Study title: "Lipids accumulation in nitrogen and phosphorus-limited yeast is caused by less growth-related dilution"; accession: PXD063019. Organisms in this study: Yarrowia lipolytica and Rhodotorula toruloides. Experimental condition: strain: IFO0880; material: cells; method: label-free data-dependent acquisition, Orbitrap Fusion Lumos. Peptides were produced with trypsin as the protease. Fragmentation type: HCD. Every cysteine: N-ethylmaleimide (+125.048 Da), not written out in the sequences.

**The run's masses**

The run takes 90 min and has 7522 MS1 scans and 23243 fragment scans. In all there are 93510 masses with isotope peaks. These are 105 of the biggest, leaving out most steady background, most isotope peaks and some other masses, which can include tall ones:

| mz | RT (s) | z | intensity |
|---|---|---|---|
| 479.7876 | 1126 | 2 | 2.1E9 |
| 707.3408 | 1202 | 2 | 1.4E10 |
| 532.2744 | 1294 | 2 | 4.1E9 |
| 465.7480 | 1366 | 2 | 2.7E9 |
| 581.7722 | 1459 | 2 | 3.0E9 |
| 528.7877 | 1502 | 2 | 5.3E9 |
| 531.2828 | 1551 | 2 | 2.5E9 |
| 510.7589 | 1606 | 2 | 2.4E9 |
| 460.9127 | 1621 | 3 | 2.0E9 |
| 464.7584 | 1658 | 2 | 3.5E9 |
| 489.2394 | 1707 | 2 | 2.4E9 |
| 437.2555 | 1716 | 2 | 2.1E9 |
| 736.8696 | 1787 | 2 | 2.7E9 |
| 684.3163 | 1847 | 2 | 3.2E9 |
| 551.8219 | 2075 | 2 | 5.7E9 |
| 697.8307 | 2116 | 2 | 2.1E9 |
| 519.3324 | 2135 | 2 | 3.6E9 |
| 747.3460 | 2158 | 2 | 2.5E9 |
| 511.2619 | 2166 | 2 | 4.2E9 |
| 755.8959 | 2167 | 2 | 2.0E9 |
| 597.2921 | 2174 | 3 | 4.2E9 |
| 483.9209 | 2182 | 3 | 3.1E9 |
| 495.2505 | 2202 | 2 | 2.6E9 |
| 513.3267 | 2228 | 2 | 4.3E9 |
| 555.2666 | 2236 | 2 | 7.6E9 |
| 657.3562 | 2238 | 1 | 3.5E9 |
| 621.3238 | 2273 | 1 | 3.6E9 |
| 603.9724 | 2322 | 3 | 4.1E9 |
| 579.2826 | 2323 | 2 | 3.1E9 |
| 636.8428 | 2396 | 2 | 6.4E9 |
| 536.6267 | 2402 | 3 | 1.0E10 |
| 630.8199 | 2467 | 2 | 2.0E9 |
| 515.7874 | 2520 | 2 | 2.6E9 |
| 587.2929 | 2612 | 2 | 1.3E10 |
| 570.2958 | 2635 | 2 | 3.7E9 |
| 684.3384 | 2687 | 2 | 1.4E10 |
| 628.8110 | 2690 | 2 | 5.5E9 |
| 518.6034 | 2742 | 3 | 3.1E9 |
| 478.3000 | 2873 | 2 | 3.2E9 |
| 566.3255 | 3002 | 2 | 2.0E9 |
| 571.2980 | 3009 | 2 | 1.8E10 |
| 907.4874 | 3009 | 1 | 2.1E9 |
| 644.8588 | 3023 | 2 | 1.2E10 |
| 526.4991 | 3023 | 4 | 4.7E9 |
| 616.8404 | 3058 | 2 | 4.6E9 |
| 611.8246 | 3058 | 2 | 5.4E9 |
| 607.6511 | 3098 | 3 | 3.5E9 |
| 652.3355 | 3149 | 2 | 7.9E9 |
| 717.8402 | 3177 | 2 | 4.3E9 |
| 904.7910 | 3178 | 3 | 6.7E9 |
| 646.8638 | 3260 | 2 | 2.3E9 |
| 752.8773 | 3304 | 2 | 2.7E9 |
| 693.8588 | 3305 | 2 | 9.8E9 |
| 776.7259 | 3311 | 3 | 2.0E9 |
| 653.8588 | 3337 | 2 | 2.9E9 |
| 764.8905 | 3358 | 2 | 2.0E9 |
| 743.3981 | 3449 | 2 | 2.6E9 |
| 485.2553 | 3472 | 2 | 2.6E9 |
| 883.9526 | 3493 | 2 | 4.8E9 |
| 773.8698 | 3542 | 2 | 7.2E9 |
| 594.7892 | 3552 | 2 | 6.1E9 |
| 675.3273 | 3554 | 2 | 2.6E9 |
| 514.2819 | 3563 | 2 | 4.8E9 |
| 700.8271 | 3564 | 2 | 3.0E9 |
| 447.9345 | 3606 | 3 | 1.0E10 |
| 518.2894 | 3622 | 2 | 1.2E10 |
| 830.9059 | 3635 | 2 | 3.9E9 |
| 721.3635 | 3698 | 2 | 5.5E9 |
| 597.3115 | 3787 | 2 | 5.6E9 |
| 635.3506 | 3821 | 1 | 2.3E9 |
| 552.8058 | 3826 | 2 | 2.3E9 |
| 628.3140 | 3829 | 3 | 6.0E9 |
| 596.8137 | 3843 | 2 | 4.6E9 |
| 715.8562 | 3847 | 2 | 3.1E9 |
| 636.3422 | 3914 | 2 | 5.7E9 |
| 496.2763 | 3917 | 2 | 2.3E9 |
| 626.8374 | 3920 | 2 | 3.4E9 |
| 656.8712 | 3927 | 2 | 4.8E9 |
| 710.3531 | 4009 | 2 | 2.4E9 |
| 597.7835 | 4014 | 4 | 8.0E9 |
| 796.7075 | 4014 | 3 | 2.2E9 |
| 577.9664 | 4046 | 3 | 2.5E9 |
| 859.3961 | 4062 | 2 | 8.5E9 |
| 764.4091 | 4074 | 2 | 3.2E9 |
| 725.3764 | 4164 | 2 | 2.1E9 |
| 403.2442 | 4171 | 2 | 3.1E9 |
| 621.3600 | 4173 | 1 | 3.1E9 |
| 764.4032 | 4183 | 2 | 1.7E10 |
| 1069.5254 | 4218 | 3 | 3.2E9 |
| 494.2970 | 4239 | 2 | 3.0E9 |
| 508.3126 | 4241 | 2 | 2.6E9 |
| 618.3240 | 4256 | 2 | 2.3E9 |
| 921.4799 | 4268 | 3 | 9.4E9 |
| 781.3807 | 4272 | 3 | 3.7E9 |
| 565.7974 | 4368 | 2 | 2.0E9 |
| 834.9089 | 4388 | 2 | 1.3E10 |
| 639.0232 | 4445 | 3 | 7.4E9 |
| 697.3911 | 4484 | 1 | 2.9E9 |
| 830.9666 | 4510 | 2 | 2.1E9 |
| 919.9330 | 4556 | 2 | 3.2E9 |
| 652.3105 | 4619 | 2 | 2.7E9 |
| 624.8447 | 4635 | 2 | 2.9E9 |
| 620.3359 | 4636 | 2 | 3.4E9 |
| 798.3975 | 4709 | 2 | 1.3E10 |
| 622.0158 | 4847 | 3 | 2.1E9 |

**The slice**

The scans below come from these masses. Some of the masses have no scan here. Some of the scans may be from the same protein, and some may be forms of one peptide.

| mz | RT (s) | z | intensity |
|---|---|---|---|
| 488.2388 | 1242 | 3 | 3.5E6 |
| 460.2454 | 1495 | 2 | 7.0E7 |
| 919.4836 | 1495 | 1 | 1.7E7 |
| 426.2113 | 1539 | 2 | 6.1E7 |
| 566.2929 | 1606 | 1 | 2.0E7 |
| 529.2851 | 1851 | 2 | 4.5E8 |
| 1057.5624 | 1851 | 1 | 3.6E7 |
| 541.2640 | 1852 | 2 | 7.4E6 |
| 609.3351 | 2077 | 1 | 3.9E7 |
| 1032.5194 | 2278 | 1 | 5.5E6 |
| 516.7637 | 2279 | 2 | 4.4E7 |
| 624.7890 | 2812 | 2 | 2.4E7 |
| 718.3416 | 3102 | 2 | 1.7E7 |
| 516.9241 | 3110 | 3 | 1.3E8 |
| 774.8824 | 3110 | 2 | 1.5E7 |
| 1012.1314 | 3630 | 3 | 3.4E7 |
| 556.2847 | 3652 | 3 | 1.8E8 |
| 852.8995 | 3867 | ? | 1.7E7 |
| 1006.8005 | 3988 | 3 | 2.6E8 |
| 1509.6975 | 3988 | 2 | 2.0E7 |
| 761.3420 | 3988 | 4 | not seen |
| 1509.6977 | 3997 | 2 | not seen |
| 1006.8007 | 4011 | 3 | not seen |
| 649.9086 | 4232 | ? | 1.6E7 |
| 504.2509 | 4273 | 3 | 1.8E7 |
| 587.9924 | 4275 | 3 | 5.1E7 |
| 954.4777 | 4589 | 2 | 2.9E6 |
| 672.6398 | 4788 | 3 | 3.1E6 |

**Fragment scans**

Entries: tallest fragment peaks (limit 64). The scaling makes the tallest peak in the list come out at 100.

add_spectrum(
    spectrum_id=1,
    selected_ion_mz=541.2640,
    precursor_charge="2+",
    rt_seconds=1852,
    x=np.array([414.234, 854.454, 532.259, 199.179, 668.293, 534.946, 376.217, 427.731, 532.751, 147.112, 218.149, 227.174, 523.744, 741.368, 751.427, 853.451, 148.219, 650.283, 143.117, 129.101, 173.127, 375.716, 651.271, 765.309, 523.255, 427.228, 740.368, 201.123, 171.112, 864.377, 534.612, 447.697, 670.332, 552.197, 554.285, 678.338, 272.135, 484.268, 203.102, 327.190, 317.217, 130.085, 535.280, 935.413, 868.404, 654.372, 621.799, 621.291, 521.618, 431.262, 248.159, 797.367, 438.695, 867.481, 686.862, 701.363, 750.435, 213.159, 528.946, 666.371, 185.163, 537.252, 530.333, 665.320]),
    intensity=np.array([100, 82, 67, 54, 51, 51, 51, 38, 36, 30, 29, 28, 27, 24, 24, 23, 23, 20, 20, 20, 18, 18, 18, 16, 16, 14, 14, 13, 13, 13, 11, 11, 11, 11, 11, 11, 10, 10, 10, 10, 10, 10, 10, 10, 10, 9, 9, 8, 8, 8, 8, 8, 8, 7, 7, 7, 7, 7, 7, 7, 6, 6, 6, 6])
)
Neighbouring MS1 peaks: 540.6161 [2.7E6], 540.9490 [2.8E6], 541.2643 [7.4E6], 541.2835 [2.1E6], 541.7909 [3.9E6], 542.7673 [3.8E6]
Sequences that fit:
1. GLNDQVNVAK plus an aluminium ion in place of three protons (+23.958 Da), site not determined - 90%
Protein: P-loop containing nucleoside triphosphate hydrolase protein (FGENESH: predicted gene_11.23, A0A0K3CR32)
Fragment ions:
y1-H2O: 129.101
y1-NH3: 130.085
a2: 143.117
y1: 147.112
b2: 171.112
y2-NH3: 201.123
y2: 218.149
y3: 317.217
y4-NH3: 414.234
y4: 431.262
y8-NH3(2+): 447.697
y5: 530.333
prec-H2O(2+): 532.259
prec-NH3(2+): 532.751
b5: 552.197
b6: 651.271
b7: 765.309
y7: 797.367
b8: 864.377
b9: 935.413

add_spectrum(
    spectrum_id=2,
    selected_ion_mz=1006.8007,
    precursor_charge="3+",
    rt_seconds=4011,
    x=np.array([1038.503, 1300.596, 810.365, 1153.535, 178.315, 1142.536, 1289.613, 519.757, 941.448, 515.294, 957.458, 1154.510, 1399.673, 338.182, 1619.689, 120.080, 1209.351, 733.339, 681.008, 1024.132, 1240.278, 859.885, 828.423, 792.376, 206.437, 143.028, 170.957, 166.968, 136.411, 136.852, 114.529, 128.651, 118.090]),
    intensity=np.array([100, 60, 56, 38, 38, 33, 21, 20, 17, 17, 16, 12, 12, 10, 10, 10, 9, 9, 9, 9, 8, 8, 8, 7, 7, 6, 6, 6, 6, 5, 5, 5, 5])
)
Sequences that fit:
1. SSALRPTDEGQFSNEVFDPSMSQAVYR - 90%
Protein: L-ornithine N(5)-monooxygenase [NAD(P)H] (FGENESH: predicted gene_15.170, A0A0K3CPW6)
Fragment ions:
imm F: 120.080
y2: 338.182
b5: 515.294
y9(2+): 519.757
b15(2+): 810.365
b8: 828.423
y8: 941.448
b9: 957.458
y9: 1038.503
b11: 1142.536
y10: 1153.535
b12: 1289.613
y11: 1300.596
y12: 1399.673

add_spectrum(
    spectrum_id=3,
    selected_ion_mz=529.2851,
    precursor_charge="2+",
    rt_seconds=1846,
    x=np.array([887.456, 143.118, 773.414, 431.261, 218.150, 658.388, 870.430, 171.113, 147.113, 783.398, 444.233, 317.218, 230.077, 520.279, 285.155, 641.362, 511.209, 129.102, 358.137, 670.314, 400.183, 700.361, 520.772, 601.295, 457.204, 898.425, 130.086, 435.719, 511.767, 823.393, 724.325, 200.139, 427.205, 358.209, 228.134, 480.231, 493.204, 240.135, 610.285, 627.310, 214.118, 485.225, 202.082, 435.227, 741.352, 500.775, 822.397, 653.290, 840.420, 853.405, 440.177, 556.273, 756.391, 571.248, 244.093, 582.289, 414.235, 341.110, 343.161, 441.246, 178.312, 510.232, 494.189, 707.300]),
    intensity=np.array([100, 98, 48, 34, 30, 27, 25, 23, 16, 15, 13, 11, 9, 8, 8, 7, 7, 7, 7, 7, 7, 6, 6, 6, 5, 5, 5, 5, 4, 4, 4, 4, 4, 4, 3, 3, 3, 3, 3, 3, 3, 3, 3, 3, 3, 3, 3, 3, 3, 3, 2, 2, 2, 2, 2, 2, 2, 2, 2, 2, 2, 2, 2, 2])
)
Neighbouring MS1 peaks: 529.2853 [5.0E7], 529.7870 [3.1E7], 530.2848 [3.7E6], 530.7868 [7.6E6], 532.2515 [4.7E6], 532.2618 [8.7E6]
Relative to scan 1, the neutral mass is about 23.96 Da lighter. Shared peaks include that scan's b2, y1, y2, y3 and y4. Moved by the same mass: scan 1's b6 to 627.310, b7 to 741.352, b8 to 840.420, y7 to 773.414.
Sequences that fit:
1. GLNDQVNVAK - 99%
Protein: P-loop containing nucleoside triphosphate hydrolase protein (FGENESH: predicted gene_11.23, A0A0K3CR32)
Fragment ions:
y1-H2O: 129.102
y1-NH3: 130.086
a2: 143.118
y1: 147.113
b2: 171.113
y2-H2O: 200.139
internal ND-CO: 202.082
internal VN: 214.118
y2: 218.150
internal LN: 228.134
internal ND: 230.077
internal DQ: 244.093
b3: 285.155
y3: 317.218
internal LND: 343.161
internal NDQ: 358.137
b4: 400.183
y4-NH3: 414.235
y4: 431.261
y8-H2O(2+): 435.227
y8-NH3(2+): 435.719
internal QVNV: 441.246
y8(2+): 444.233
internal NDQV: 457.204
y9(2+): 500.775
b5-H2O: 510.232
prec-H2O(2+): 520.279
prec-NH3(2+): 520.772
b6-NH3: 610.285
b6: 627.310
y6-NH3: 641.362
y6: 658.388
b7-NH3: 724.325
b7: 741.352
y7-NH3: 756.391
y7: 773.414
b8-NH3: 823.393
b8: 840.420
y8-NH3: 870.430
y8: 887.456

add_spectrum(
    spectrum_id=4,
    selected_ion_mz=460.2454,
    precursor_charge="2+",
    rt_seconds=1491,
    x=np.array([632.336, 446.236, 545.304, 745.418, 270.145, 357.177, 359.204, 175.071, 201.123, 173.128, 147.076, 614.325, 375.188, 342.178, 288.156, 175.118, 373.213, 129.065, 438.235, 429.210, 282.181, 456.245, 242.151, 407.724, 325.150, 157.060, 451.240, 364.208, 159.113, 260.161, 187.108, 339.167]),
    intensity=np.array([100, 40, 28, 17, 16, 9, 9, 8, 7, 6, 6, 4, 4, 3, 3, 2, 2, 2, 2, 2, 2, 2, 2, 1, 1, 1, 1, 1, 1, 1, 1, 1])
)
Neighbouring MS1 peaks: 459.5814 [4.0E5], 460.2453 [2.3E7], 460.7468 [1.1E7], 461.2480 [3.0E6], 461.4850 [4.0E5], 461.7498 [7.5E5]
Sequences that fit:
1. SSISVSPSR - 99%
Protein: L-ornithine N(5)-monooxygenase [NAD(P)H] (FGENESH: predicted gene_15.170, A0A0K3CPW6)
Fragment ions:
a2: 147.076
b2-H2O: 157.060
internal SV-CO: 159.113
internal SI-CO: 173.128
b2: 175.071
y1: 175.118
internal SV: 187.108
internal SI: 201.123
a3: 260.161
b3-H2O: 270.145
b3: 288.156
y3-NH3: 342.178
b4-H2O: 357.177
y3: 359.204
y7-H2O(2+): 364.208
y7(2+): 373.213
b4: 375.188
y8-H2O(2+): 407.724
y4-NH3: 429.210
y4: 446.236
prec-H2O(2+): 451.240
b5-H2O: 456.245
y5: 545.304
y6-H2O: 614.325
y6: 632.336
y7: 745.418

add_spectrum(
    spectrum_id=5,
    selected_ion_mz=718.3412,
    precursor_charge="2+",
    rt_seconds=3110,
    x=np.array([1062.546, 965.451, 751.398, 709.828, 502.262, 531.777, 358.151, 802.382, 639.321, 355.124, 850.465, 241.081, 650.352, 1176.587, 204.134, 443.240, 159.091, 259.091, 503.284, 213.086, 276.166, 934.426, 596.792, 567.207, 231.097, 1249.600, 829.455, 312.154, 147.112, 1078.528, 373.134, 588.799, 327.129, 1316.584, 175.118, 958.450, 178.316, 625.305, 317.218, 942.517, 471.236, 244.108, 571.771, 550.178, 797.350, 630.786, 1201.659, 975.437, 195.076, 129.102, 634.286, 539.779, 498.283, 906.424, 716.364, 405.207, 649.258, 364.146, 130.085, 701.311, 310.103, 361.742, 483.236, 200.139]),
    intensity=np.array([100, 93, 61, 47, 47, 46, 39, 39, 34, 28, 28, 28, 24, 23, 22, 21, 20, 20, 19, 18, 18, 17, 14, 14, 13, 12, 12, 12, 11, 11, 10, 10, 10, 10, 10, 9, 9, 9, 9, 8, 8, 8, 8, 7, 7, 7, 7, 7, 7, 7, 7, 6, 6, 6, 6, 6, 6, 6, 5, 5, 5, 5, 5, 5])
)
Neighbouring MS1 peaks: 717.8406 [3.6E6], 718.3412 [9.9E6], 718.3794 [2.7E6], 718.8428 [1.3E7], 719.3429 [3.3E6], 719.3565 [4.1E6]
Sequences that fit:
1. WGNIYYHPETR - 99%
Protein: P-loop containing nucleoside triphosphate hydrolase protein (FGENESH: predicted gene_11.23, A0A0K3CR32)
Fragment ions:
imm W: 159.091
y1: 175.118
internal ET-H2O: 213.086
internal ET: 231.097
b2: 244.108
y2: 276.166
b3: 358.151
y3: 405.207
a4: 443.240
b4: 471.236
y7(2+): 483.236
y4: 502.262
y8(2+): 539.779
y9(2+): 596.792
y10(2+): 625.305
b5: 634.286
y5: 639.321
prec-NH3(2+): 709.828
b6: 797.350
y6: 802.382
a7: 906.424
b7: 934.426
y7: 965.451
y8: 1078.528
y10: 1249.600
Likely also present: EENPDVTFGEIGK [z=2] - y1 147.112, y2 204.134, b2 259.091, y3 317.218, b3 373.134, y5 503.284, y6 650.352, y7 751.398, y8 850.465, y10 1062.546, y11 1176.587

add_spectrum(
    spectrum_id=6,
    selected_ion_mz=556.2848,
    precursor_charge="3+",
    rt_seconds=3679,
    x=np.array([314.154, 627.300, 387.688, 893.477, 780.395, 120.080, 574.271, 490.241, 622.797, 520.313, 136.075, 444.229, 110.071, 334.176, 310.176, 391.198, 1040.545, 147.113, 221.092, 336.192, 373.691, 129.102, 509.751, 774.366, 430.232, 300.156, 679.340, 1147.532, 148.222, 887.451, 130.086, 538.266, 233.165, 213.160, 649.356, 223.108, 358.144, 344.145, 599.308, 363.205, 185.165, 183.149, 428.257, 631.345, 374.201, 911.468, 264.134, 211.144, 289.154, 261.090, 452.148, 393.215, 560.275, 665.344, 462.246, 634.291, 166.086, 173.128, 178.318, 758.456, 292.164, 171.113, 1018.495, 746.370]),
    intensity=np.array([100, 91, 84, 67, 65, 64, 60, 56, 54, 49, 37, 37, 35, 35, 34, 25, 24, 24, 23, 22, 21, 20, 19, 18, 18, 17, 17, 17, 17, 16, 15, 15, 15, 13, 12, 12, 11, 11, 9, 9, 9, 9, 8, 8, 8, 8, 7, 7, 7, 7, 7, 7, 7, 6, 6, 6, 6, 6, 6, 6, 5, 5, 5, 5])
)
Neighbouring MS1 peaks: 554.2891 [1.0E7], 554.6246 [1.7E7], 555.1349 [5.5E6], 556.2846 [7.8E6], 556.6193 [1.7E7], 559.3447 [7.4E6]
Sequences that fit:
1. RGFEHFIMEPLYK - 99%
Protein: P-loop containing nucleoside triphosphate hydrolase protein (FGENESH: predicted gene_11.23, A0A0K3CR32)
Fragment ions:
imm H: 110.071
imm F: 120.080
y1-H2O: 129.102
y1-NH3: 130.086
imm Y: 136.075
y1: 147.113
internal PL-CO: 183.149
internal PL: 211.144
internal ME: 261.090
y2-H2O: 292.164
y2: 310.176
b5(2+): 314.154
internal MEP: 358.144
b6(2+): 387.688
b7(2+): 444.229
a4: 462.246
b4: 490.241
b8(2+): 509.751
y4: 520.313
b9(2+): 574.271
a5: 599.308
b10(2+): 622.797
b5: 627.300
y5-H2O: 631.345
y5: 649.356
b11(2+): 679.340
a6: 746.370
b6: 774.366
y6: 780.395
b7: 887.451
y7: 893.477
b8: 1018.495
y8: 1040.545
b9: 1147.532

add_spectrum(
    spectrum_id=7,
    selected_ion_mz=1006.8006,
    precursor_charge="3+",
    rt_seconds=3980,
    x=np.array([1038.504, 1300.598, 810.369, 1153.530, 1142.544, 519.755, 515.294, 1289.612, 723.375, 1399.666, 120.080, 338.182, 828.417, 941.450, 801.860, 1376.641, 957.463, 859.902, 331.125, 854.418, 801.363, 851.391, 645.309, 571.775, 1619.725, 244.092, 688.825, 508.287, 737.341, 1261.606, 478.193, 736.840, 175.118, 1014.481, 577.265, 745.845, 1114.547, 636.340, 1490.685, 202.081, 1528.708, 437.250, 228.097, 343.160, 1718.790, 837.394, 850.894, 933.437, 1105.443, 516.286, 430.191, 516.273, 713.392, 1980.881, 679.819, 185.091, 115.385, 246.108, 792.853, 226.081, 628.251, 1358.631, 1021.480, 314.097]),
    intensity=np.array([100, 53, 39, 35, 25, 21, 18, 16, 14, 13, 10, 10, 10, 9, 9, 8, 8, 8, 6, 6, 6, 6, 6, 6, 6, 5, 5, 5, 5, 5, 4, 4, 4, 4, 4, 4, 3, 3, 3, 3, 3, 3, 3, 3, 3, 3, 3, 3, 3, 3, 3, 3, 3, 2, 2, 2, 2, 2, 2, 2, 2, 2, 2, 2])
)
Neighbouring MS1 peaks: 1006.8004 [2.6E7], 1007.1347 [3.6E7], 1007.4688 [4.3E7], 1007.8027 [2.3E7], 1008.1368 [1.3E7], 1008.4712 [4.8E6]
Same precursor as scan 2. Recurring here: scan 2's b15(2+), y2, y8, y9, y9(2+), y10, y11 and y12.
Sequences that fit:
1. SSALRPTDEGQFSNEVFDPSMSQAVYR - 99%
Protein: L-ornithine N(5)-monooxygenase [NAD(P)H] (FGENESH: predicted gene_15.170, A0A0K3CPW6)
Fragment ions:
imm F: 120.080
y1: 175.118
internal PS: 185.091
internal SN: 202.081
internal NE-H2O: 226.081
b3-H2O: 228.097
internal NE: 244.092
b3: 246.108
internal SNE: 331.125
y2: 338.182
internal NEV: 343.160
internal SNEV: 430.191
y3: 437.250
internal FSNE: 478.193
y4: 508.287
b5: 515.294
y9(2+): 519.755
b11(2+): 571.775
y10(2+): 577.265
y5: 636.340
b12(2+): 645.309
b13-H2O(2+): 679.819
b13(2+): 688.825
b7: 713.392
y6: 723.375
b14-H2O(2+): 736.840
b14-H2O(2+) iso1: 737.341
b14(2+): 745.845
b15-H2O(2+): 801.363
b15-NH3(2+): 801.860
b15(2+): 810.369
b8: 828.417
y7-NH3: 837.394
b16-H2O(2+): 850.894
b16-NH3(2+): 851.391
y7: 854.418
b16(2+): 859.902
b17(2+): 933.437
y8: 941.450
b9: 957.463
b10: 1014.481
y9-NH3: 1021.480
y9: 1038.504
a11: 1114.547
b11: 1142.544
y10: 1153.530
b12: 1289.612
y11: 1300.598
b13-H2O: 1358.631
b13: 1376.641
y12: 1399.666
b14: 1490.685
y13: 1528.708
b15: 1619.725
b16: 1718.790
b18: 1980.881

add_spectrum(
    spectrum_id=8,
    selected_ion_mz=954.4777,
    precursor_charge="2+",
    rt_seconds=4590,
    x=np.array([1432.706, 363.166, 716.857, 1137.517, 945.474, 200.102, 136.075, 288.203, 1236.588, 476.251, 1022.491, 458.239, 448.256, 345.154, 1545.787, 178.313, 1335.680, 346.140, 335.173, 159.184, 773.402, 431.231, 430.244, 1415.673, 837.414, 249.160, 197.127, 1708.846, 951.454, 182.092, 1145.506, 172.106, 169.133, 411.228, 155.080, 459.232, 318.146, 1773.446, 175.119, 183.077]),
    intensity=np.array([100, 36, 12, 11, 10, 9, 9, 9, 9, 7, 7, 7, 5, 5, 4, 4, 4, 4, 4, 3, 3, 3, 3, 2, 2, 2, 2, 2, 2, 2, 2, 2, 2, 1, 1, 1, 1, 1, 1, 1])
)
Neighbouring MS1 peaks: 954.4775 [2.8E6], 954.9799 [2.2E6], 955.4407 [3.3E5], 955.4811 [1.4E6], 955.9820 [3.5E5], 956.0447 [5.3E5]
Sequences that fit:
1. QAYIPVVDANGFETDLR - 99%
Protein: P-loop containing nucleoside triphosphate hydrolase protein (FGENESH: predicted gene_11.23, A0A0K3CR32)
Fragment ions:
imm Y: 136.075
internal PV-CO: 169.133
a2: 172.106
y1: 175.119
b2-H2O: 182.092
b2-NH3: 183.077
internal PV: 197.127
b2: 200.102
y2: 288.203
a3: 335.173
b3-H2O: 345.154
b3-NH3: 346.140
b3: 363.166
a4: 448.256
b4-H2O: 458.239
b4: 476.251
y13(2+): 716.857
y14(2+): 773.402
y7: 837.414
prec-H2O(2+): 945.474
y8: 951.454
y9: 1022.491
y10: 1137.517
y11: 1236.588
y13-NH3: 1415.673
y13: 1432.706
y14: 1545.787
y15: 1708.846

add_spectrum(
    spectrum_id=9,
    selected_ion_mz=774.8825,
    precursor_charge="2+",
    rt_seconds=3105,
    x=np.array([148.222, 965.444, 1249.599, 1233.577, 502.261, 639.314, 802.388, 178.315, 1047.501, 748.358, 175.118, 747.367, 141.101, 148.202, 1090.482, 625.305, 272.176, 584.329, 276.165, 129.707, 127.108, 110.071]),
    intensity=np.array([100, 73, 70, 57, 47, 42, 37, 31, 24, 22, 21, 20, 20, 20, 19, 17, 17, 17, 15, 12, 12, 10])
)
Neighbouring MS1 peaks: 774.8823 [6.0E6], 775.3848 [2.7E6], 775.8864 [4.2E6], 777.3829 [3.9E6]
Compared with scan 5, this peptide measures about 113.08 Da heavier. The peaks in common include that scan's y1, y2, y4, y5, y6, y7, y10 and y10(2+). Shifted by that mass: scan 5's b4 to 584.329 (b5 here), b7 to 1047.501 (b8 here).
Sequences that fit:
1. LWGNIYYHPETR - 99%
Protein: P-loop containing nucleoside triphosphate hydrolase protein (FGENESH: predicted gene_11.23, A0A0K3CR32)
Fragment ions:
imm H: 110.071
y1: 175.118
a2: 272.176
y2: 276.165
y4: 502.261
b5: 584.329
y10(2+): 625.305
y5: 639.314
y6: 802.388
y7: 965.444
b8: 1047.501
y10: 1249.599

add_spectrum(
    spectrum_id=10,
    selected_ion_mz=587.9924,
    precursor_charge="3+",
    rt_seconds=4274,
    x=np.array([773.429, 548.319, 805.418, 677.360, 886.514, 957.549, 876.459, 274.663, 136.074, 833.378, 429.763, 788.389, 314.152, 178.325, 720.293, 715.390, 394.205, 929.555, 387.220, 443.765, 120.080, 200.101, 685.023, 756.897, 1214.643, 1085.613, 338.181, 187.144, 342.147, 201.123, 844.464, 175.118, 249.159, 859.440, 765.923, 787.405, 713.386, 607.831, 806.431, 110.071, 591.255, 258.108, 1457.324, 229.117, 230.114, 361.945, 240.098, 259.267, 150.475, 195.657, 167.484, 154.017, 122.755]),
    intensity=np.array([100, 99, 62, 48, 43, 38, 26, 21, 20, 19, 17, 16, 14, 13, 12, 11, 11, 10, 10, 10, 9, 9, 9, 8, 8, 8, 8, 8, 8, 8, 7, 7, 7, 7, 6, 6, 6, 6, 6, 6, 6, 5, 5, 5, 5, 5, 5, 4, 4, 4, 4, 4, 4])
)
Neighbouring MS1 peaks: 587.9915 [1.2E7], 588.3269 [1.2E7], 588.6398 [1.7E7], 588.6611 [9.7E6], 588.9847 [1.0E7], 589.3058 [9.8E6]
Sequences that fit:
1. FRLLGADLAQEPIYR - 99%
Protein: P-loop containing nucleoside triphosphate hydrolase protein (FGENESH: predicted gene_11.23, A0A0K3CR32)
Fragment ions:
imm F: 120.080
imm Y: 136.074
y1: 175.118
internal AQ: 200.101
internal DL-CO: 201.123
internal DL: 229.117
internal QE-CO: 230.114
internal QE-H2O: 240.098
internal QE: 258.108
y4(2+): 274.663
y2: 338.181
b7(2+): 387.220
y6-H2O(2+): 394.205
b8(2+): 443.765
y4: 548.319
b11(2+): 607.831
y5: 677.360
b7: 773.429
y6-H2O: 787.405
y6-NH3: 788.389
y6: 805.418
y7: 876.459
b8: 886.514
a9: 929.555
b9: 957.549
b10: 1085.613
b11: 1214.643

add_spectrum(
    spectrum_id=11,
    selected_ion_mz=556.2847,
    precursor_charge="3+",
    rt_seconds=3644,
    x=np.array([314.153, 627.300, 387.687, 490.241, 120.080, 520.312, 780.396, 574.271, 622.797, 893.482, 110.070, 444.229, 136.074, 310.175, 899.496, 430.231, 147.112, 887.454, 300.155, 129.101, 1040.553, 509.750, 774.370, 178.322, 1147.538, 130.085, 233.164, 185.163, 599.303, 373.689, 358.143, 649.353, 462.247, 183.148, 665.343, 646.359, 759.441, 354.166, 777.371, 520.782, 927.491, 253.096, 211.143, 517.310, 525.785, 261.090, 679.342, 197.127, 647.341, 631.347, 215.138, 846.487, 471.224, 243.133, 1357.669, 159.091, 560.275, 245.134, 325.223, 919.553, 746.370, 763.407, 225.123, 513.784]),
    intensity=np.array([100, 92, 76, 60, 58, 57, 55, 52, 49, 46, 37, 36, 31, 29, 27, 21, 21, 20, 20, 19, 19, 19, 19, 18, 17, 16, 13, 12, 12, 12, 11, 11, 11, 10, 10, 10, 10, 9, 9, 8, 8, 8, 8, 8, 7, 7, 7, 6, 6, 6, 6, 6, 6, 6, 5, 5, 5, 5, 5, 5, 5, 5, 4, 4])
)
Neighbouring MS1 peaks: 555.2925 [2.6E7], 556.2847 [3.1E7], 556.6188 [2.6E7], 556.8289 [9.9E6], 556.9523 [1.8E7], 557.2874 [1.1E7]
The same precursor as scan 6. Recurring here: scan 6's b11(2+), y1, y2, y4, y5, y6, y7 and y8.
Sequences that fit:
1. RGFEHFIMEPLYK - 99%
Protein: P-loop containing nucleoside triphosphate hydrolase protein (FGENESH: predicted gene_11.23, A0A0K3CR32)
Fragment ions:
imm H: 110.070
imm F: 120.080
y1-H2O: 129.101
y1-NH3: 130.085
imm Y: 136.074
y1: 147.112
internal PL-CO: 183.148
internal PL: 211.143
internal IM: 245.134
internal ME: 261.090
y2: 310.175
b5(2+): 314.153
internal MEP: 358.143
b6(2+): 387.687
b7(2+): 444.229
a4: 462.247
internal IMEP: 471.224
b4: 490.241
b8(2+): 509.750
y4: 520.312
y8(2+): 520.782
b9(2+): 574.271
a5: 599.303
b10(2+): 622.797
b5: 627.300
y5-H2O: 631.347
y5: 649.353
b11(2+): 679.342
a6: 746.370
b6: 774.370
y6: 780.396
b7: 887.454
y7: 893.482
y8: 1040.553
b9: 1147.538
b11: 1357.669

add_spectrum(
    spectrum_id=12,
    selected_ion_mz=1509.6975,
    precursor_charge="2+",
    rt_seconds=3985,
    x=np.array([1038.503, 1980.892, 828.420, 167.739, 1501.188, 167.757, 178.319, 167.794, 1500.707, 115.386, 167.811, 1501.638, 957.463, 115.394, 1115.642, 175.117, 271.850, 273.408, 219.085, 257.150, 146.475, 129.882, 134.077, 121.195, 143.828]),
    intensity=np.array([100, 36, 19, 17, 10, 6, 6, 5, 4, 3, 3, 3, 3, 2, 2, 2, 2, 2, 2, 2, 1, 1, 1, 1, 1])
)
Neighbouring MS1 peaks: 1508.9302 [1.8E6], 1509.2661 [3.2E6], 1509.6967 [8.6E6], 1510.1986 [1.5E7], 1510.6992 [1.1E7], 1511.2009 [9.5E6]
The same neutral mass as scan 2, in a different charge state and at about the same time. Shared peaks include scan 2's b8, b9 and y9.
Sequences that fit:
1. SSALRPTDEGQFSNEVFDPSMSQAVYR - 60%
2. something else - 40%
Protein: L-ornithine N(5)-monooxygenase [NAD(P)H] (FGENESH: predicted gene_15.170, A0A0K3CPW6), if the peptide is right
Fragment ions:
y1: 175.117
b8: 828.420
b9: 957.463
y9: 1038.503
prec-NH3(2+): 1501.188
b18: 1980.892

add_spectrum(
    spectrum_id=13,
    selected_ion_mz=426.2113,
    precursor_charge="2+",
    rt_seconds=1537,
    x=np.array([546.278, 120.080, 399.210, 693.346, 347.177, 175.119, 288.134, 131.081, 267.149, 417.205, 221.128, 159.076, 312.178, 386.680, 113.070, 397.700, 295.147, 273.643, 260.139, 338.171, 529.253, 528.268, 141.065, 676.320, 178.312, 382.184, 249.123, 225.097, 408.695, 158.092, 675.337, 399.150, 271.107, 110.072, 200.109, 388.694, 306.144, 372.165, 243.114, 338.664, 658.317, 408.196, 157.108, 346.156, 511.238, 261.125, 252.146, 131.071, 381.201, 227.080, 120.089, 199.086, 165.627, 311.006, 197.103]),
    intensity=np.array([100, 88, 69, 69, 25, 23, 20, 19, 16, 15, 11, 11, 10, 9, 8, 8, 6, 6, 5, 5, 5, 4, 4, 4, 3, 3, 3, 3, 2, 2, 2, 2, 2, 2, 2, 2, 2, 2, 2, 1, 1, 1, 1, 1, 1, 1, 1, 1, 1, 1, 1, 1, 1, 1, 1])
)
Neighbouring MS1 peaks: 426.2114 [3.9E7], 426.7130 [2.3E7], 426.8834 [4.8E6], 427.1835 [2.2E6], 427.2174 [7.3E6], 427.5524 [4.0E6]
Sequences that fit:
1. GTFFSHR - 99%
Protein: Tryptophan--tRNA ligase, cytoplasmic (RHTO0S_10e04874g, A0A061BDP6)
Fragment ions:
imm H: 110.072
imm F: 120.080
a2: 131.081
b2-H2O: 141.065
y1-H2O: 157.108
y1-NH3: 158.092
b2: 159.076
y1: 175.119
internal SH-CO: 197.103
internal TF-CO: 221.128
internal SH: 225.097
internal TF: 249.123
y4(2+): 273.643
b3-H2O: 288.134
y2-NH3: 295.147
b3: 306.144
y2: 312.178
y5-H2O(2+): 338.171
y5-NH3(2+): 338.664
y5(2+): 347.177
internal FSH: 372.165
y3-H2O: 381.201
y3-NH3: 382.184
y6-H2O(2+): 388.694
y6(2+): 397.700
y3: 399.210
prec-H2O(2+): 417.205
y4-H2O: 528.268
y4-NH3: 529.253
y4: 546.278
y5-H2O: 675.337
y5-NH3: 676.320
y5: 693.346

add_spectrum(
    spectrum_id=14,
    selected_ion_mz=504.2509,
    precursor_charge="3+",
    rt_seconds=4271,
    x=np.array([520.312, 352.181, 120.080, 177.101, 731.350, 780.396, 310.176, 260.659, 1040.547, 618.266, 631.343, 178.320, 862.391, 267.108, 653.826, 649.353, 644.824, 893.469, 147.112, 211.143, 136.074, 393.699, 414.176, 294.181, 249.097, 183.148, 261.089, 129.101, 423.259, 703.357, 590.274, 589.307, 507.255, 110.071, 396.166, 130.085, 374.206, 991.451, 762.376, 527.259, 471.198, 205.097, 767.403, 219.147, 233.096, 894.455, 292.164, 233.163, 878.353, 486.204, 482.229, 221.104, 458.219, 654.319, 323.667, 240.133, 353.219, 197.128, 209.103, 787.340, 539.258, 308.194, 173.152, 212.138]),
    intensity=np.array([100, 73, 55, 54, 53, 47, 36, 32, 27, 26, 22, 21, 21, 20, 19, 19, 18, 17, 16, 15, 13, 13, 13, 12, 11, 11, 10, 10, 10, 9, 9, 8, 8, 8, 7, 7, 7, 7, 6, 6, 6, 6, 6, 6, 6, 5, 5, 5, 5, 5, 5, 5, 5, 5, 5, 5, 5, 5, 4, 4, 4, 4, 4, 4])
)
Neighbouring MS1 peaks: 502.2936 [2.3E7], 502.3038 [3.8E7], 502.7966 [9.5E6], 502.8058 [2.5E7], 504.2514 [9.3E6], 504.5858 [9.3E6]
Compared with scan 11, this peptide measures about 156.10 Da lighter. Shared peaks include that scan's y1, y2, y4, y5, y6 and y8. Shifted by that mass: scan 11's b5 to 471.198 (b4 here), b6 to 618.266 (b5 here), b7 to 731.350 (b6 here).
Sequences that fit:
1. GFEHFIMEPLYK - 99%
Protein: P-loop containing nucleoside triphosphate hydrolase protein (FGENESH: predicted gene_11.23, A0A0K3CR32)
Fragment ions:
imm H: 110.071
imm F: 120.080
y1-H2O: 129.101
y1-NH3: 130.085
imm Y: 136.074
y1: 147.112
a2: 177.101
internal PL-CO: 183.148
b2: 205.097
internal PL: 211.143
internal ME-CO: 233.096
internal EH-H2O: 249.097
y4(2+): 260.659
internal ME: 261.089
internal EH: 267.108
y2-H2O: 292.164
y2: 310.176
internal PLY: 374.206
internal FEH-H2O: 396.166
internal FEH: 414.176
y3: 423.259
b4: 471.198
y4: 520.312
internal EHFI: 527.259
y9(2+): 589.307
a5: 590.274
b5: 618.266
y5-H2O: 631.343
y10-H2O(2+): 644.824
y5: 649.353
y10(2+): 653.826
a6: 703.357
b6: 731.350
y6: 780.396
b7: 862.391
y8: 1040.547

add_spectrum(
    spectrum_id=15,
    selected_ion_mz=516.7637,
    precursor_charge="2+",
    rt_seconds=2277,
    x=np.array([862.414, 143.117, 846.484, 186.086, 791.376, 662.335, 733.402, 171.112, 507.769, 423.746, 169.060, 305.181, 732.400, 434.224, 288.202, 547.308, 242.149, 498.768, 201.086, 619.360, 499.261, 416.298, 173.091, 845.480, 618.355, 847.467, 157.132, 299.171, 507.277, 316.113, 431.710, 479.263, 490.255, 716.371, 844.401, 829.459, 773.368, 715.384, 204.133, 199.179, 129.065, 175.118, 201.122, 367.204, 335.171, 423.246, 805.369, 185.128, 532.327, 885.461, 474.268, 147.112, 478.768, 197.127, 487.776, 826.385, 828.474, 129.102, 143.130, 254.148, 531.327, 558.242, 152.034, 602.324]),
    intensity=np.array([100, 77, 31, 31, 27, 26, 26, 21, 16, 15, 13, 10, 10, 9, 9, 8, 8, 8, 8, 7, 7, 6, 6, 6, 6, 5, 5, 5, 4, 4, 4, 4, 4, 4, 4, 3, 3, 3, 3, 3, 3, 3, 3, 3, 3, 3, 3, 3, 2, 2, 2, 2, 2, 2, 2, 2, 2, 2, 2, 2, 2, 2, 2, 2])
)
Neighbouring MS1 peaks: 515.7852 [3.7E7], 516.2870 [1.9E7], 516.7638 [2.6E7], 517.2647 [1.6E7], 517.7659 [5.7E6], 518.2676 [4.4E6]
Sequences that fit:
1. GIAEDIETGK - 99%
Protein: P-loop containing nucleoside triphosphate hydrolase protein (FGENESH: predicted gene_11.23, A0A0K3CR32)
Fragment ions:
y1-H2O: 129.102
a2: 143.117
y1: 147.112
internal IA-CO: 157.132
b2: 171.112
internal AE-CO: 173.091
internal IA: 185.128
internal AE: 201.086
y2: 204.133
b3: 242.149
y3: 305.181
internal AED: 316.113
y8(2+): 431.710
y4: 434.224
y5: 547.308
y6: 662.335
y7-H2O: 773.368
y7: 791.376
y8-H2O: 844.401
y8: 862.414

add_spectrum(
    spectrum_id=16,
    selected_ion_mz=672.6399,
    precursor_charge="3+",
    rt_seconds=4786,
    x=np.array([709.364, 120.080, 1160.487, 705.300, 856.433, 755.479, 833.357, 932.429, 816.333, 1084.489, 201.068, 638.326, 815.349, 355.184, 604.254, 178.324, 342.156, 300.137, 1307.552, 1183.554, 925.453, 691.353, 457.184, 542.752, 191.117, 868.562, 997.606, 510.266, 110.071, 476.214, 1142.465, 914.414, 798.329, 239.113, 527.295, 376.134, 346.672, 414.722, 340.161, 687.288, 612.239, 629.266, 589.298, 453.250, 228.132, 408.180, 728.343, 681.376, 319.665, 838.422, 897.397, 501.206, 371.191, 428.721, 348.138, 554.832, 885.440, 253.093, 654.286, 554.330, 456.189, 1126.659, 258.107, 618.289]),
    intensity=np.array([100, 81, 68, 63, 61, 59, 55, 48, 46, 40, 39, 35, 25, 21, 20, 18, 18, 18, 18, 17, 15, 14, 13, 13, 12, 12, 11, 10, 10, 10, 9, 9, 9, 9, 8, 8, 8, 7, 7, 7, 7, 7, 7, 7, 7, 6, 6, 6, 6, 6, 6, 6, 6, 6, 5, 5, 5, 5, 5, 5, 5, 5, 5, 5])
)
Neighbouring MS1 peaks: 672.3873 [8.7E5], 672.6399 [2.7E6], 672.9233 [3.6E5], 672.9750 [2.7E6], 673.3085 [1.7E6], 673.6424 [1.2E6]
Sequences that fit:
1. THTLGQAFCVQTFDHW - 99%
Protein: P-loop containing nucleoside triphosphate hydrolase protein (FGENESH: predicted gene_11.23, A0A0K3CR32)
Fragment ions:
imm H: 110.071
imm F: 120.080
b2: 239.113
internal DH: 253.093
b6(2+): 319.665
b3: 340.161
y2: 342.156
b7-NH3(2+): 346.672
internal FC-CO: 348.138
b7(2+): 355.184
internal FC: 376.134
y6-H2O(2+): 408.180
b8(2+): 428.721
b4: 453.250
internal CVQ: 456.189
y3: 457.184
internal TFDH: 501.206
b5: 510.266
b9(2+): 542.752
y4: 604.254
b6: 638.326
y9(2+): 654.286
y5-H2O: 687.288
b7-H2O: 691.353
y5: 705.300
b7: 709.364
y6-H2O: 815.349
y6-NH3: 816.333
y6: 833.357
b8-H2O: 838.422
b8: 856.433
b15-H2O(2+): 897.397
y7-H2O: 914.414
y7: 932.429
b9: 1084.489
y8-H2O: 1142.465
y8: 1160.487
b10: 1183.554
y9: 1307.552

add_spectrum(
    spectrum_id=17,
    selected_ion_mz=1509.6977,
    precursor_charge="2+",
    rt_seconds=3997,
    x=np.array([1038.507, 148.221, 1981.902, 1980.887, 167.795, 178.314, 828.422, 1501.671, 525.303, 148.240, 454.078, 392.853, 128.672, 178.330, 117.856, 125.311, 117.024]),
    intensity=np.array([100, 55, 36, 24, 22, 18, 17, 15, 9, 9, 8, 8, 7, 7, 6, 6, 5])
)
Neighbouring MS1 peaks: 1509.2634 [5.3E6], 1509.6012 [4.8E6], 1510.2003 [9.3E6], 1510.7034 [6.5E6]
The same neutral mass as scan 7, in a different charge state and at about the same time. Shared peaks include that scan's b8, b18 and y9.
Sequences that fit:
1. SSALRPTDEGQFSNEVFDPSMSQAVYR - 60%
2. something else - 40%
Protein: L-ornithine N(5)-monooxygenase [NAD(P)H] (FGENESH: predicted gene_15.170, A0A0K3CPW6), if the peptide is right
Fragment ions:
b8: 828.422
y9: 1038.507
b18: 1980.887
b18 iso1: 1981.902

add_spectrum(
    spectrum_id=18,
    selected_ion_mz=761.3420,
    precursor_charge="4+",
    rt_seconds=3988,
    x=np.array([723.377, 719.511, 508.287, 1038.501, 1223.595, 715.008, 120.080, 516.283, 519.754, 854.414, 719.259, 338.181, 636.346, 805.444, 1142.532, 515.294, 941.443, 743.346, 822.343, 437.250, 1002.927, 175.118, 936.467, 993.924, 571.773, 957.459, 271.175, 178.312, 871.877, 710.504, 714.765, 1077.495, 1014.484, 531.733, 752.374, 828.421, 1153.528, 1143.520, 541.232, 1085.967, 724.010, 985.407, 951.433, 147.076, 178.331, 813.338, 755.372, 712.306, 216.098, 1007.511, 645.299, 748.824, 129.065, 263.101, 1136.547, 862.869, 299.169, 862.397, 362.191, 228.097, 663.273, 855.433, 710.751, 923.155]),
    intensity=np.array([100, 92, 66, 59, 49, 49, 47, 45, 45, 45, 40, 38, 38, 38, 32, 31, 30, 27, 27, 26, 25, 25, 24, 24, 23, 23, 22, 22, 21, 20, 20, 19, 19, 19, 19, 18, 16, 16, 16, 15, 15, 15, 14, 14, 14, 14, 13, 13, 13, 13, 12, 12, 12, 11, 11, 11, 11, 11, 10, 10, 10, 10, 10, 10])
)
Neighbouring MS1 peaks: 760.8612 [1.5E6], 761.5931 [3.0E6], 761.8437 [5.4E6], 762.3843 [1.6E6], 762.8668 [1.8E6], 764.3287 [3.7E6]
Against scan 2, the neutral mass is about 23.96 Da heavier. Shared peaks include scan 2's b8, b9, b11, y2, y8, y9, y9(2+) and y10. Shifted by that mass, divided by the ion's charge: that scan's b15(2+) to 822.343.
Sequences that fit:
1. SSALRPTDEGQFSNEVFDPSMSQAVYR + an aluminium ion in place of three protons (+23.958 Da) (site open) - 90%
Protein: L-ornithine N(5)-monooxygenase [NAD(P)H] (FGENESH: predicted gene_15.170, A0A0K3CPW6)
Fragment ions:
imm F: 120.080
a2: 147.076
y1: 175.118
internal SQ: 216.098
b3-H2O: 228.097
internal FD: 263.101
internal QAV: 299.169
y2: 338.181
y6(2+): 362.191
y3: 437.250
y4: 508.287
b5: 515.294
y9(2+): 519.754
b11(2+): 571.773
y5: 636.346
b12(2+): 645.299
y6: 723.377
b15-H2O(2+): 813.338
b15(2+): 822.343
b8: 828.421
y7: 854.414
b16-H2O(2+): 862.869
b16(2+): 871.877
y8: 941.443
b9: 957.459
b18-H2O(2+): 993.924
b18(2+): 1002.927
b10: 1014.484
y9: 1038.501
b20-H2O(2+): 1085.967
b11: 1142.532
y10: 1153.528

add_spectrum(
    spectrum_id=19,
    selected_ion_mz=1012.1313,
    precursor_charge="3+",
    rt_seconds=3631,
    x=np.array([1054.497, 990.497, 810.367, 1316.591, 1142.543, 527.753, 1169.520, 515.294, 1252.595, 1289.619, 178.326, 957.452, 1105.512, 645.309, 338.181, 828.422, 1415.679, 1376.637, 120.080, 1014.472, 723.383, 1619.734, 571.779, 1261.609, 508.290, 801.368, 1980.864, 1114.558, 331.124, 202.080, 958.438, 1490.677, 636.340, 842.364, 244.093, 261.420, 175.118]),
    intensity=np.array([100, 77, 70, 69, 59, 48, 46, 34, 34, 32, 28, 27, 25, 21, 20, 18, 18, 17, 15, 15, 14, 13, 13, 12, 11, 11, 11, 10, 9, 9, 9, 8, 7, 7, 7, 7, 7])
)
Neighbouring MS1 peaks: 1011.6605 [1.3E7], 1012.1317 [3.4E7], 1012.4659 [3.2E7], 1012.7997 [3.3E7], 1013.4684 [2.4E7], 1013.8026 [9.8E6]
Relative to scan 2, this peptide measures about 15.99 Da heavier. The peaks in common include that scan's b5, b8, b9, b11, b12, b15(2+) and y2. Shifted by that mass, divided by the ion's charge: that scan's y9 to 1054.497, y9(2+) to 527.753, y10 to 1169.520, y11 to 1316.591, y12 to 1415.679.
Sequences that fit:
1. SSALRPTDEGQFSNEVFDPSM(ox)SQAVYR - 99%
Protein: L-ornithine N(5)-monooxygenase [NAD(P)H] (FGENESH: predicted gene_15.170, A0A0K3CPW6)
Fragment ions:
imm F: 120.080
y1: 175.118
internal NE: 244.093
internal SNE: 331.124
y2: 338.181
y4: 508.290
b5: 515.294
y9(2+): 527.753
b11(2+): 571.779
y5: 636.340
b12(2+): 645.309
y6: 723.383
b15-H2O(2+): 801.368
b15(2+): 810.367
b8: 828.422
b9: 957.452
y9-CH4SO: 990.497
b10: 1014.472
y9: 1054.497
b11: 1142.543
y10: 1169.520
y11-CH4SO: 1252.595
a12: 1261.609
b12: 1289.619
y11: 1316.591
b13: 1376.637
y12: 1415.679
b14: 1490.677
b15: 1619.734
b18: 1980.864

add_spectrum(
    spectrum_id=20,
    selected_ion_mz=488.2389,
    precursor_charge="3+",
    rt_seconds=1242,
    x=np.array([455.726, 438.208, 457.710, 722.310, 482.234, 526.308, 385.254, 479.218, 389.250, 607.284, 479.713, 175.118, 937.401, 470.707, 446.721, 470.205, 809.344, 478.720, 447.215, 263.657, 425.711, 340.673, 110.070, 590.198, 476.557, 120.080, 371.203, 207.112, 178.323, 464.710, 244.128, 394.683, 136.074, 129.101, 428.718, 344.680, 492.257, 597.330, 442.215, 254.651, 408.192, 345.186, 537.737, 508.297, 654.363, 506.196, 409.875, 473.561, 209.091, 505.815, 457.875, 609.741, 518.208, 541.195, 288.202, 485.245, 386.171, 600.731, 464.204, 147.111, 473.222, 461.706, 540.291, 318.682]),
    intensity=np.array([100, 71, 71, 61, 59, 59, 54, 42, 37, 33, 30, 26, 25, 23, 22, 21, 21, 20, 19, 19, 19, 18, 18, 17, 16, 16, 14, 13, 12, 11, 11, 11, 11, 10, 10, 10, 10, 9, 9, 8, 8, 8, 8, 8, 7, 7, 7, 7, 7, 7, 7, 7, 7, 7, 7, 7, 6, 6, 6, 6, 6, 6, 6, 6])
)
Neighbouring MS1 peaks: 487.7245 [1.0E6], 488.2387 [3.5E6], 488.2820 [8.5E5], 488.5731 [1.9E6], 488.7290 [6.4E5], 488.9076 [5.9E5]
Sequences that fit:
1. RTSFDDSQHTIR - 99%
Protein: BY PROTMAP: gi|472587718|gb|EMS25214.1| Cation/H+ exchanger [Rhodosporidium toruloides NP11] gi|647398777|emb|CDR43011.1| RHTO0S07e06502g1_1 [Rhodosporidium toruloides] (FGENESH: predicted gene_7.199, A0A0K3CG93)
Fragment ions:
imm H: 110.070
imm F: 120.080
y1: 175.118
y4-H2O(2+): 254.651
y4(2+): 263.657
y2: 288.202
y5-H2O(2+): 318.682
b3: 345.186
y6(2+): 371.203
y3: 389.250
y7(2+): 428.718
prec-H2O(3+): 482.234
b4: 492.257
y4-H2O: 508.297
y4: 526.308
b9(2+): 537.737
b5: 607.284
y5: 654.363
b6: 722.310
b7: 809.344
b8: 937.401

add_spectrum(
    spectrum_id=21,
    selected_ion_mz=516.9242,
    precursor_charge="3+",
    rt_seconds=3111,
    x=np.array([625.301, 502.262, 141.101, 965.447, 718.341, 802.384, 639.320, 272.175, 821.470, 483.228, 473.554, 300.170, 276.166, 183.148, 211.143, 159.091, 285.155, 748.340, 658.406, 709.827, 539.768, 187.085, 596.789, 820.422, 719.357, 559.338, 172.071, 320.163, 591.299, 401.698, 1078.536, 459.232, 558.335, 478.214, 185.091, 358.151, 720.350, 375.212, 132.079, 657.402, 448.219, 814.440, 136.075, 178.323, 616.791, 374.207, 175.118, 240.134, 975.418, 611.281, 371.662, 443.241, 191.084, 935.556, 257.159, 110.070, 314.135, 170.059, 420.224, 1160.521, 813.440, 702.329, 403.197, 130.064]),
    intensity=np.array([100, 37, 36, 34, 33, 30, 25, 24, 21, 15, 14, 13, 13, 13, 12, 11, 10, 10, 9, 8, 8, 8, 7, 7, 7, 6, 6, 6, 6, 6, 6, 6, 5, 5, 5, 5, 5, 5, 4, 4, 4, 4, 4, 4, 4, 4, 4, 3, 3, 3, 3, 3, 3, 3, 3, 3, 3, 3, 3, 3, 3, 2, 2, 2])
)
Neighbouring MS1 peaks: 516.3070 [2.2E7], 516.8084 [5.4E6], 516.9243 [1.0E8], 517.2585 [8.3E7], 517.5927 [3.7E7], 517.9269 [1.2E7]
The same neutral mass as scan 9, at another charge and at about the same time. The peaks in common include that scan's y1, y2, y4, y5, y6, y7 and y10(2+).
Sequences that fit:
1. LWGNIYYHPETR - 99%
Protein: P-loop containing nucleoside triphosphate hydrolase protein (FGENESH: predicted gene_11.23, A0A0K3CR32)
Fragment ions:
imm H: 110.070
imm Y: 136.075
imm W: 159.091
internal GN: 172.071
y1: 175.118
a2: 272.175
y2: 276.166
internal GNI: 285.155
b2: 300.170
y5(2+): 320.163
internal WGN: 358.151
y6(2+): 401.698
internal GNIY: 448.219
y7(2+): 483.228
y4: 502.262
y8(2+): 539.768
y9(2+): 596.789
y10-NH3(2+): 616.791
y10(2+): 625.301
y5: 639.320
y11-NH3(2+): 709.827
y11(2+): 718.341
y6: 802.384
y7: 965.447
y8: 1078.536

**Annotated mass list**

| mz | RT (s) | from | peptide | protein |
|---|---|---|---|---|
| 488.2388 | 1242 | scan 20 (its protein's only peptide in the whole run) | RTSFDDSQHTIR | BY PROTMAP: gi|472587718|gb|EMS25214.1| Cation/H+ exchanger [Rhodosporidium toruloides NP11] gi|647398777|emb|CDR43011.1| RHTO0S07e06502g1_1 [Rhodosporidium toruloides] (A0A0K3CG93) (rests on one peptide) |
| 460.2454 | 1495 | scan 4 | SSISVSPSR | L-ornithine N(5)-monooxygenase [NAD(P)H] (A0A0K3CPW6) |
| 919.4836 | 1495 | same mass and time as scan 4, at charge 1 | SSISVSPSR | L-ornithine N(5)-monooxygenase [NAD(P)H] (A0A0K3CPW6) |
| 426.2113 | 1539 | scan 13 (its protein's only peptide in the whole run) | GTFFSHR | Tryptophan--tRNA ligase, cytoplasmic (A0A061BDP6) (rests on one peptide) |
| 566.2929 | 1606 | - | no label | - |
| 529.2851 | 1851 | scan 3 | GLNDQVNVAK | P-loop containing nucleoside triphosphate hydrolase protein (A0A0K3CR32) |
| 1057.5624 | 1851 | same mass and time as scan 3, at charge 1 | GLNDQVNVAK | P-loop containing nucleoside triphosphate hydrolase protein (A0A0K3CR32) |
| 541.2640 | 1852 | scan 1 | GLNDQVNVAK and an aluminium ion in place of three protons (+23.958 Da), position not fixed by the fragments | P-loop containing nucleoside triphosphate hydrolase protein (A0A0K3CR32) |
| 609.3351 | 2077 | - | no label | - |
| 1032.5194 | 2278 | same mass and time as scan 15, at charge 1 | GIAEDIETGK | P-loop containing nucleoside triphosphate hydrolase protein (A0A0K3CR32) |
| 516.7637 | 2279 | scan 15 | GIAEDIETGK | P-loop containing nucleoside triphosphate hydrolase protein (A0A0K3CR32) |
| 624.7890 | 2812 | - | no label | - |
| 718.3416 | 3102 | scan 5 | WGNIYYHPETR | P-loop containing nucleoside triphosphate hydrolase protein (A0A0K3CR32) |
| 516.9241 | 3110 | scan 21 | LWGNIYYHPETR | P-loop containing nucleoside triphosphate hydrolase protein (A0A0K3CR32) |
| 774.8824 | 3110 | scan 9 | LWGNIYYHPETR | P-loop containing nucleoside triphosphate hydrolase protein (A0A0K3CR32) |
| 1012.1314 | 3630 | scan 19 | SSALRPTDEGQFSNEVFDPSM(ox)SQAVYR | L-ornithine N(5)-monooxygenase [NAD(P)H] (A0A0K3CPW6) |
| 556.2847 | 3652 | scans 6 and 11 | RGFEHFIMEPLYK | P-loop containing nucleoside triphosphate hydrolase protein (A0A0K3CR32) |
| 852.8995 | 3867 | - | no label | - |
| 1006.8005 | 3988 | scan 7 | SSALRPTDEGQFSNEVFDPSMSQAVYR | L-ornithine N(5)-monooxygenase [NAD(P)H] (A0A0K3CPW6) |
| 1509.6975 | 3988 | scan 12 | SSALRPTDEGQFSNEVFDPSMSQAVYR (uncertain) | L-ornithine N(5)-monooxygenase [NAD(P)H] (A0A0K3CPW6), if the peptide is right |
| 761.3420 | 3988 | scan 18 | SSALRPTDEGQFSNEVFDPSMSQAVYR and an aluminium ion in place of three protons (+23.958 Da), position not fixed by the fragments | L-ornithine N(5)-monooxygenase [NAD(P)H] (A0A0K3CPW6) |
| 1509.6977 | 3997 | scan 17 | SSALRPTDEGQFSNEVFDPSMSQAVYR (uncertain) | L-ornithine N(5)-monooxygenase [NAD(P)H] (A0A0K3CPW6), if the peptide is right |
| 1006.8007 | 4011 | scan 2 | SSALRPTDEGQFSNEVFDPSMSQAVYR | L-ornithine N(5)-monooxygenase [NAD(P)H] (A0A0K3CPW6) |
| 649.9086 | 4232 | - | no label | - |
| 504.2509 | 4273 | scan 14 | GFEHFIMEPLYK | P-loop containing nucleoside triphosphate hydrolase protein (A0A0K3CR32) |
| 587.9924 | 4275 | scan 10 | FRLLGADLAQEPIYR | P-loop containing nucleoside triphosphate hydrolase protein (A0A0K3CR32) |
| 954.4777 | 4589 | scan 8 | QAYIPVVDANGFETDLR | P-loop containing nucleoside triphosphate hydrolase protein (A0A0K3CR32) |
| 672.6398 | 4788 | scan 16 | THTLGQAFCVQTFDHW | P-loop containing nucleoside triphosphate hydrolase protein (A0A0K3CR32) |

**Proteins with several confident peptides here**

- Scans 1, 3, 5, 6, 8, 9, 10, 11, 14, 15, 16 and 21: 9 peptides of P-loop containing nucleoside triphosphate hydrolase protein (FGENESH: predicted gene_11.23, A0A0K3CR32). These scans cover residues 353-364, 376-388, 705-714, 799-813, 882-914 and 952-961 of its 980 residues.
- Scans 2, 4, 7, 18 and 19: 2 peptides of L-ornithine N(5)-monooxygenase [NAD(P)H] (FGENESH: predicted gene_15.170, A0A0K3CPW6). These scans cover residues 310-336 and 523-531 of its 635 residues. Scans 12 and 17 may belong here too.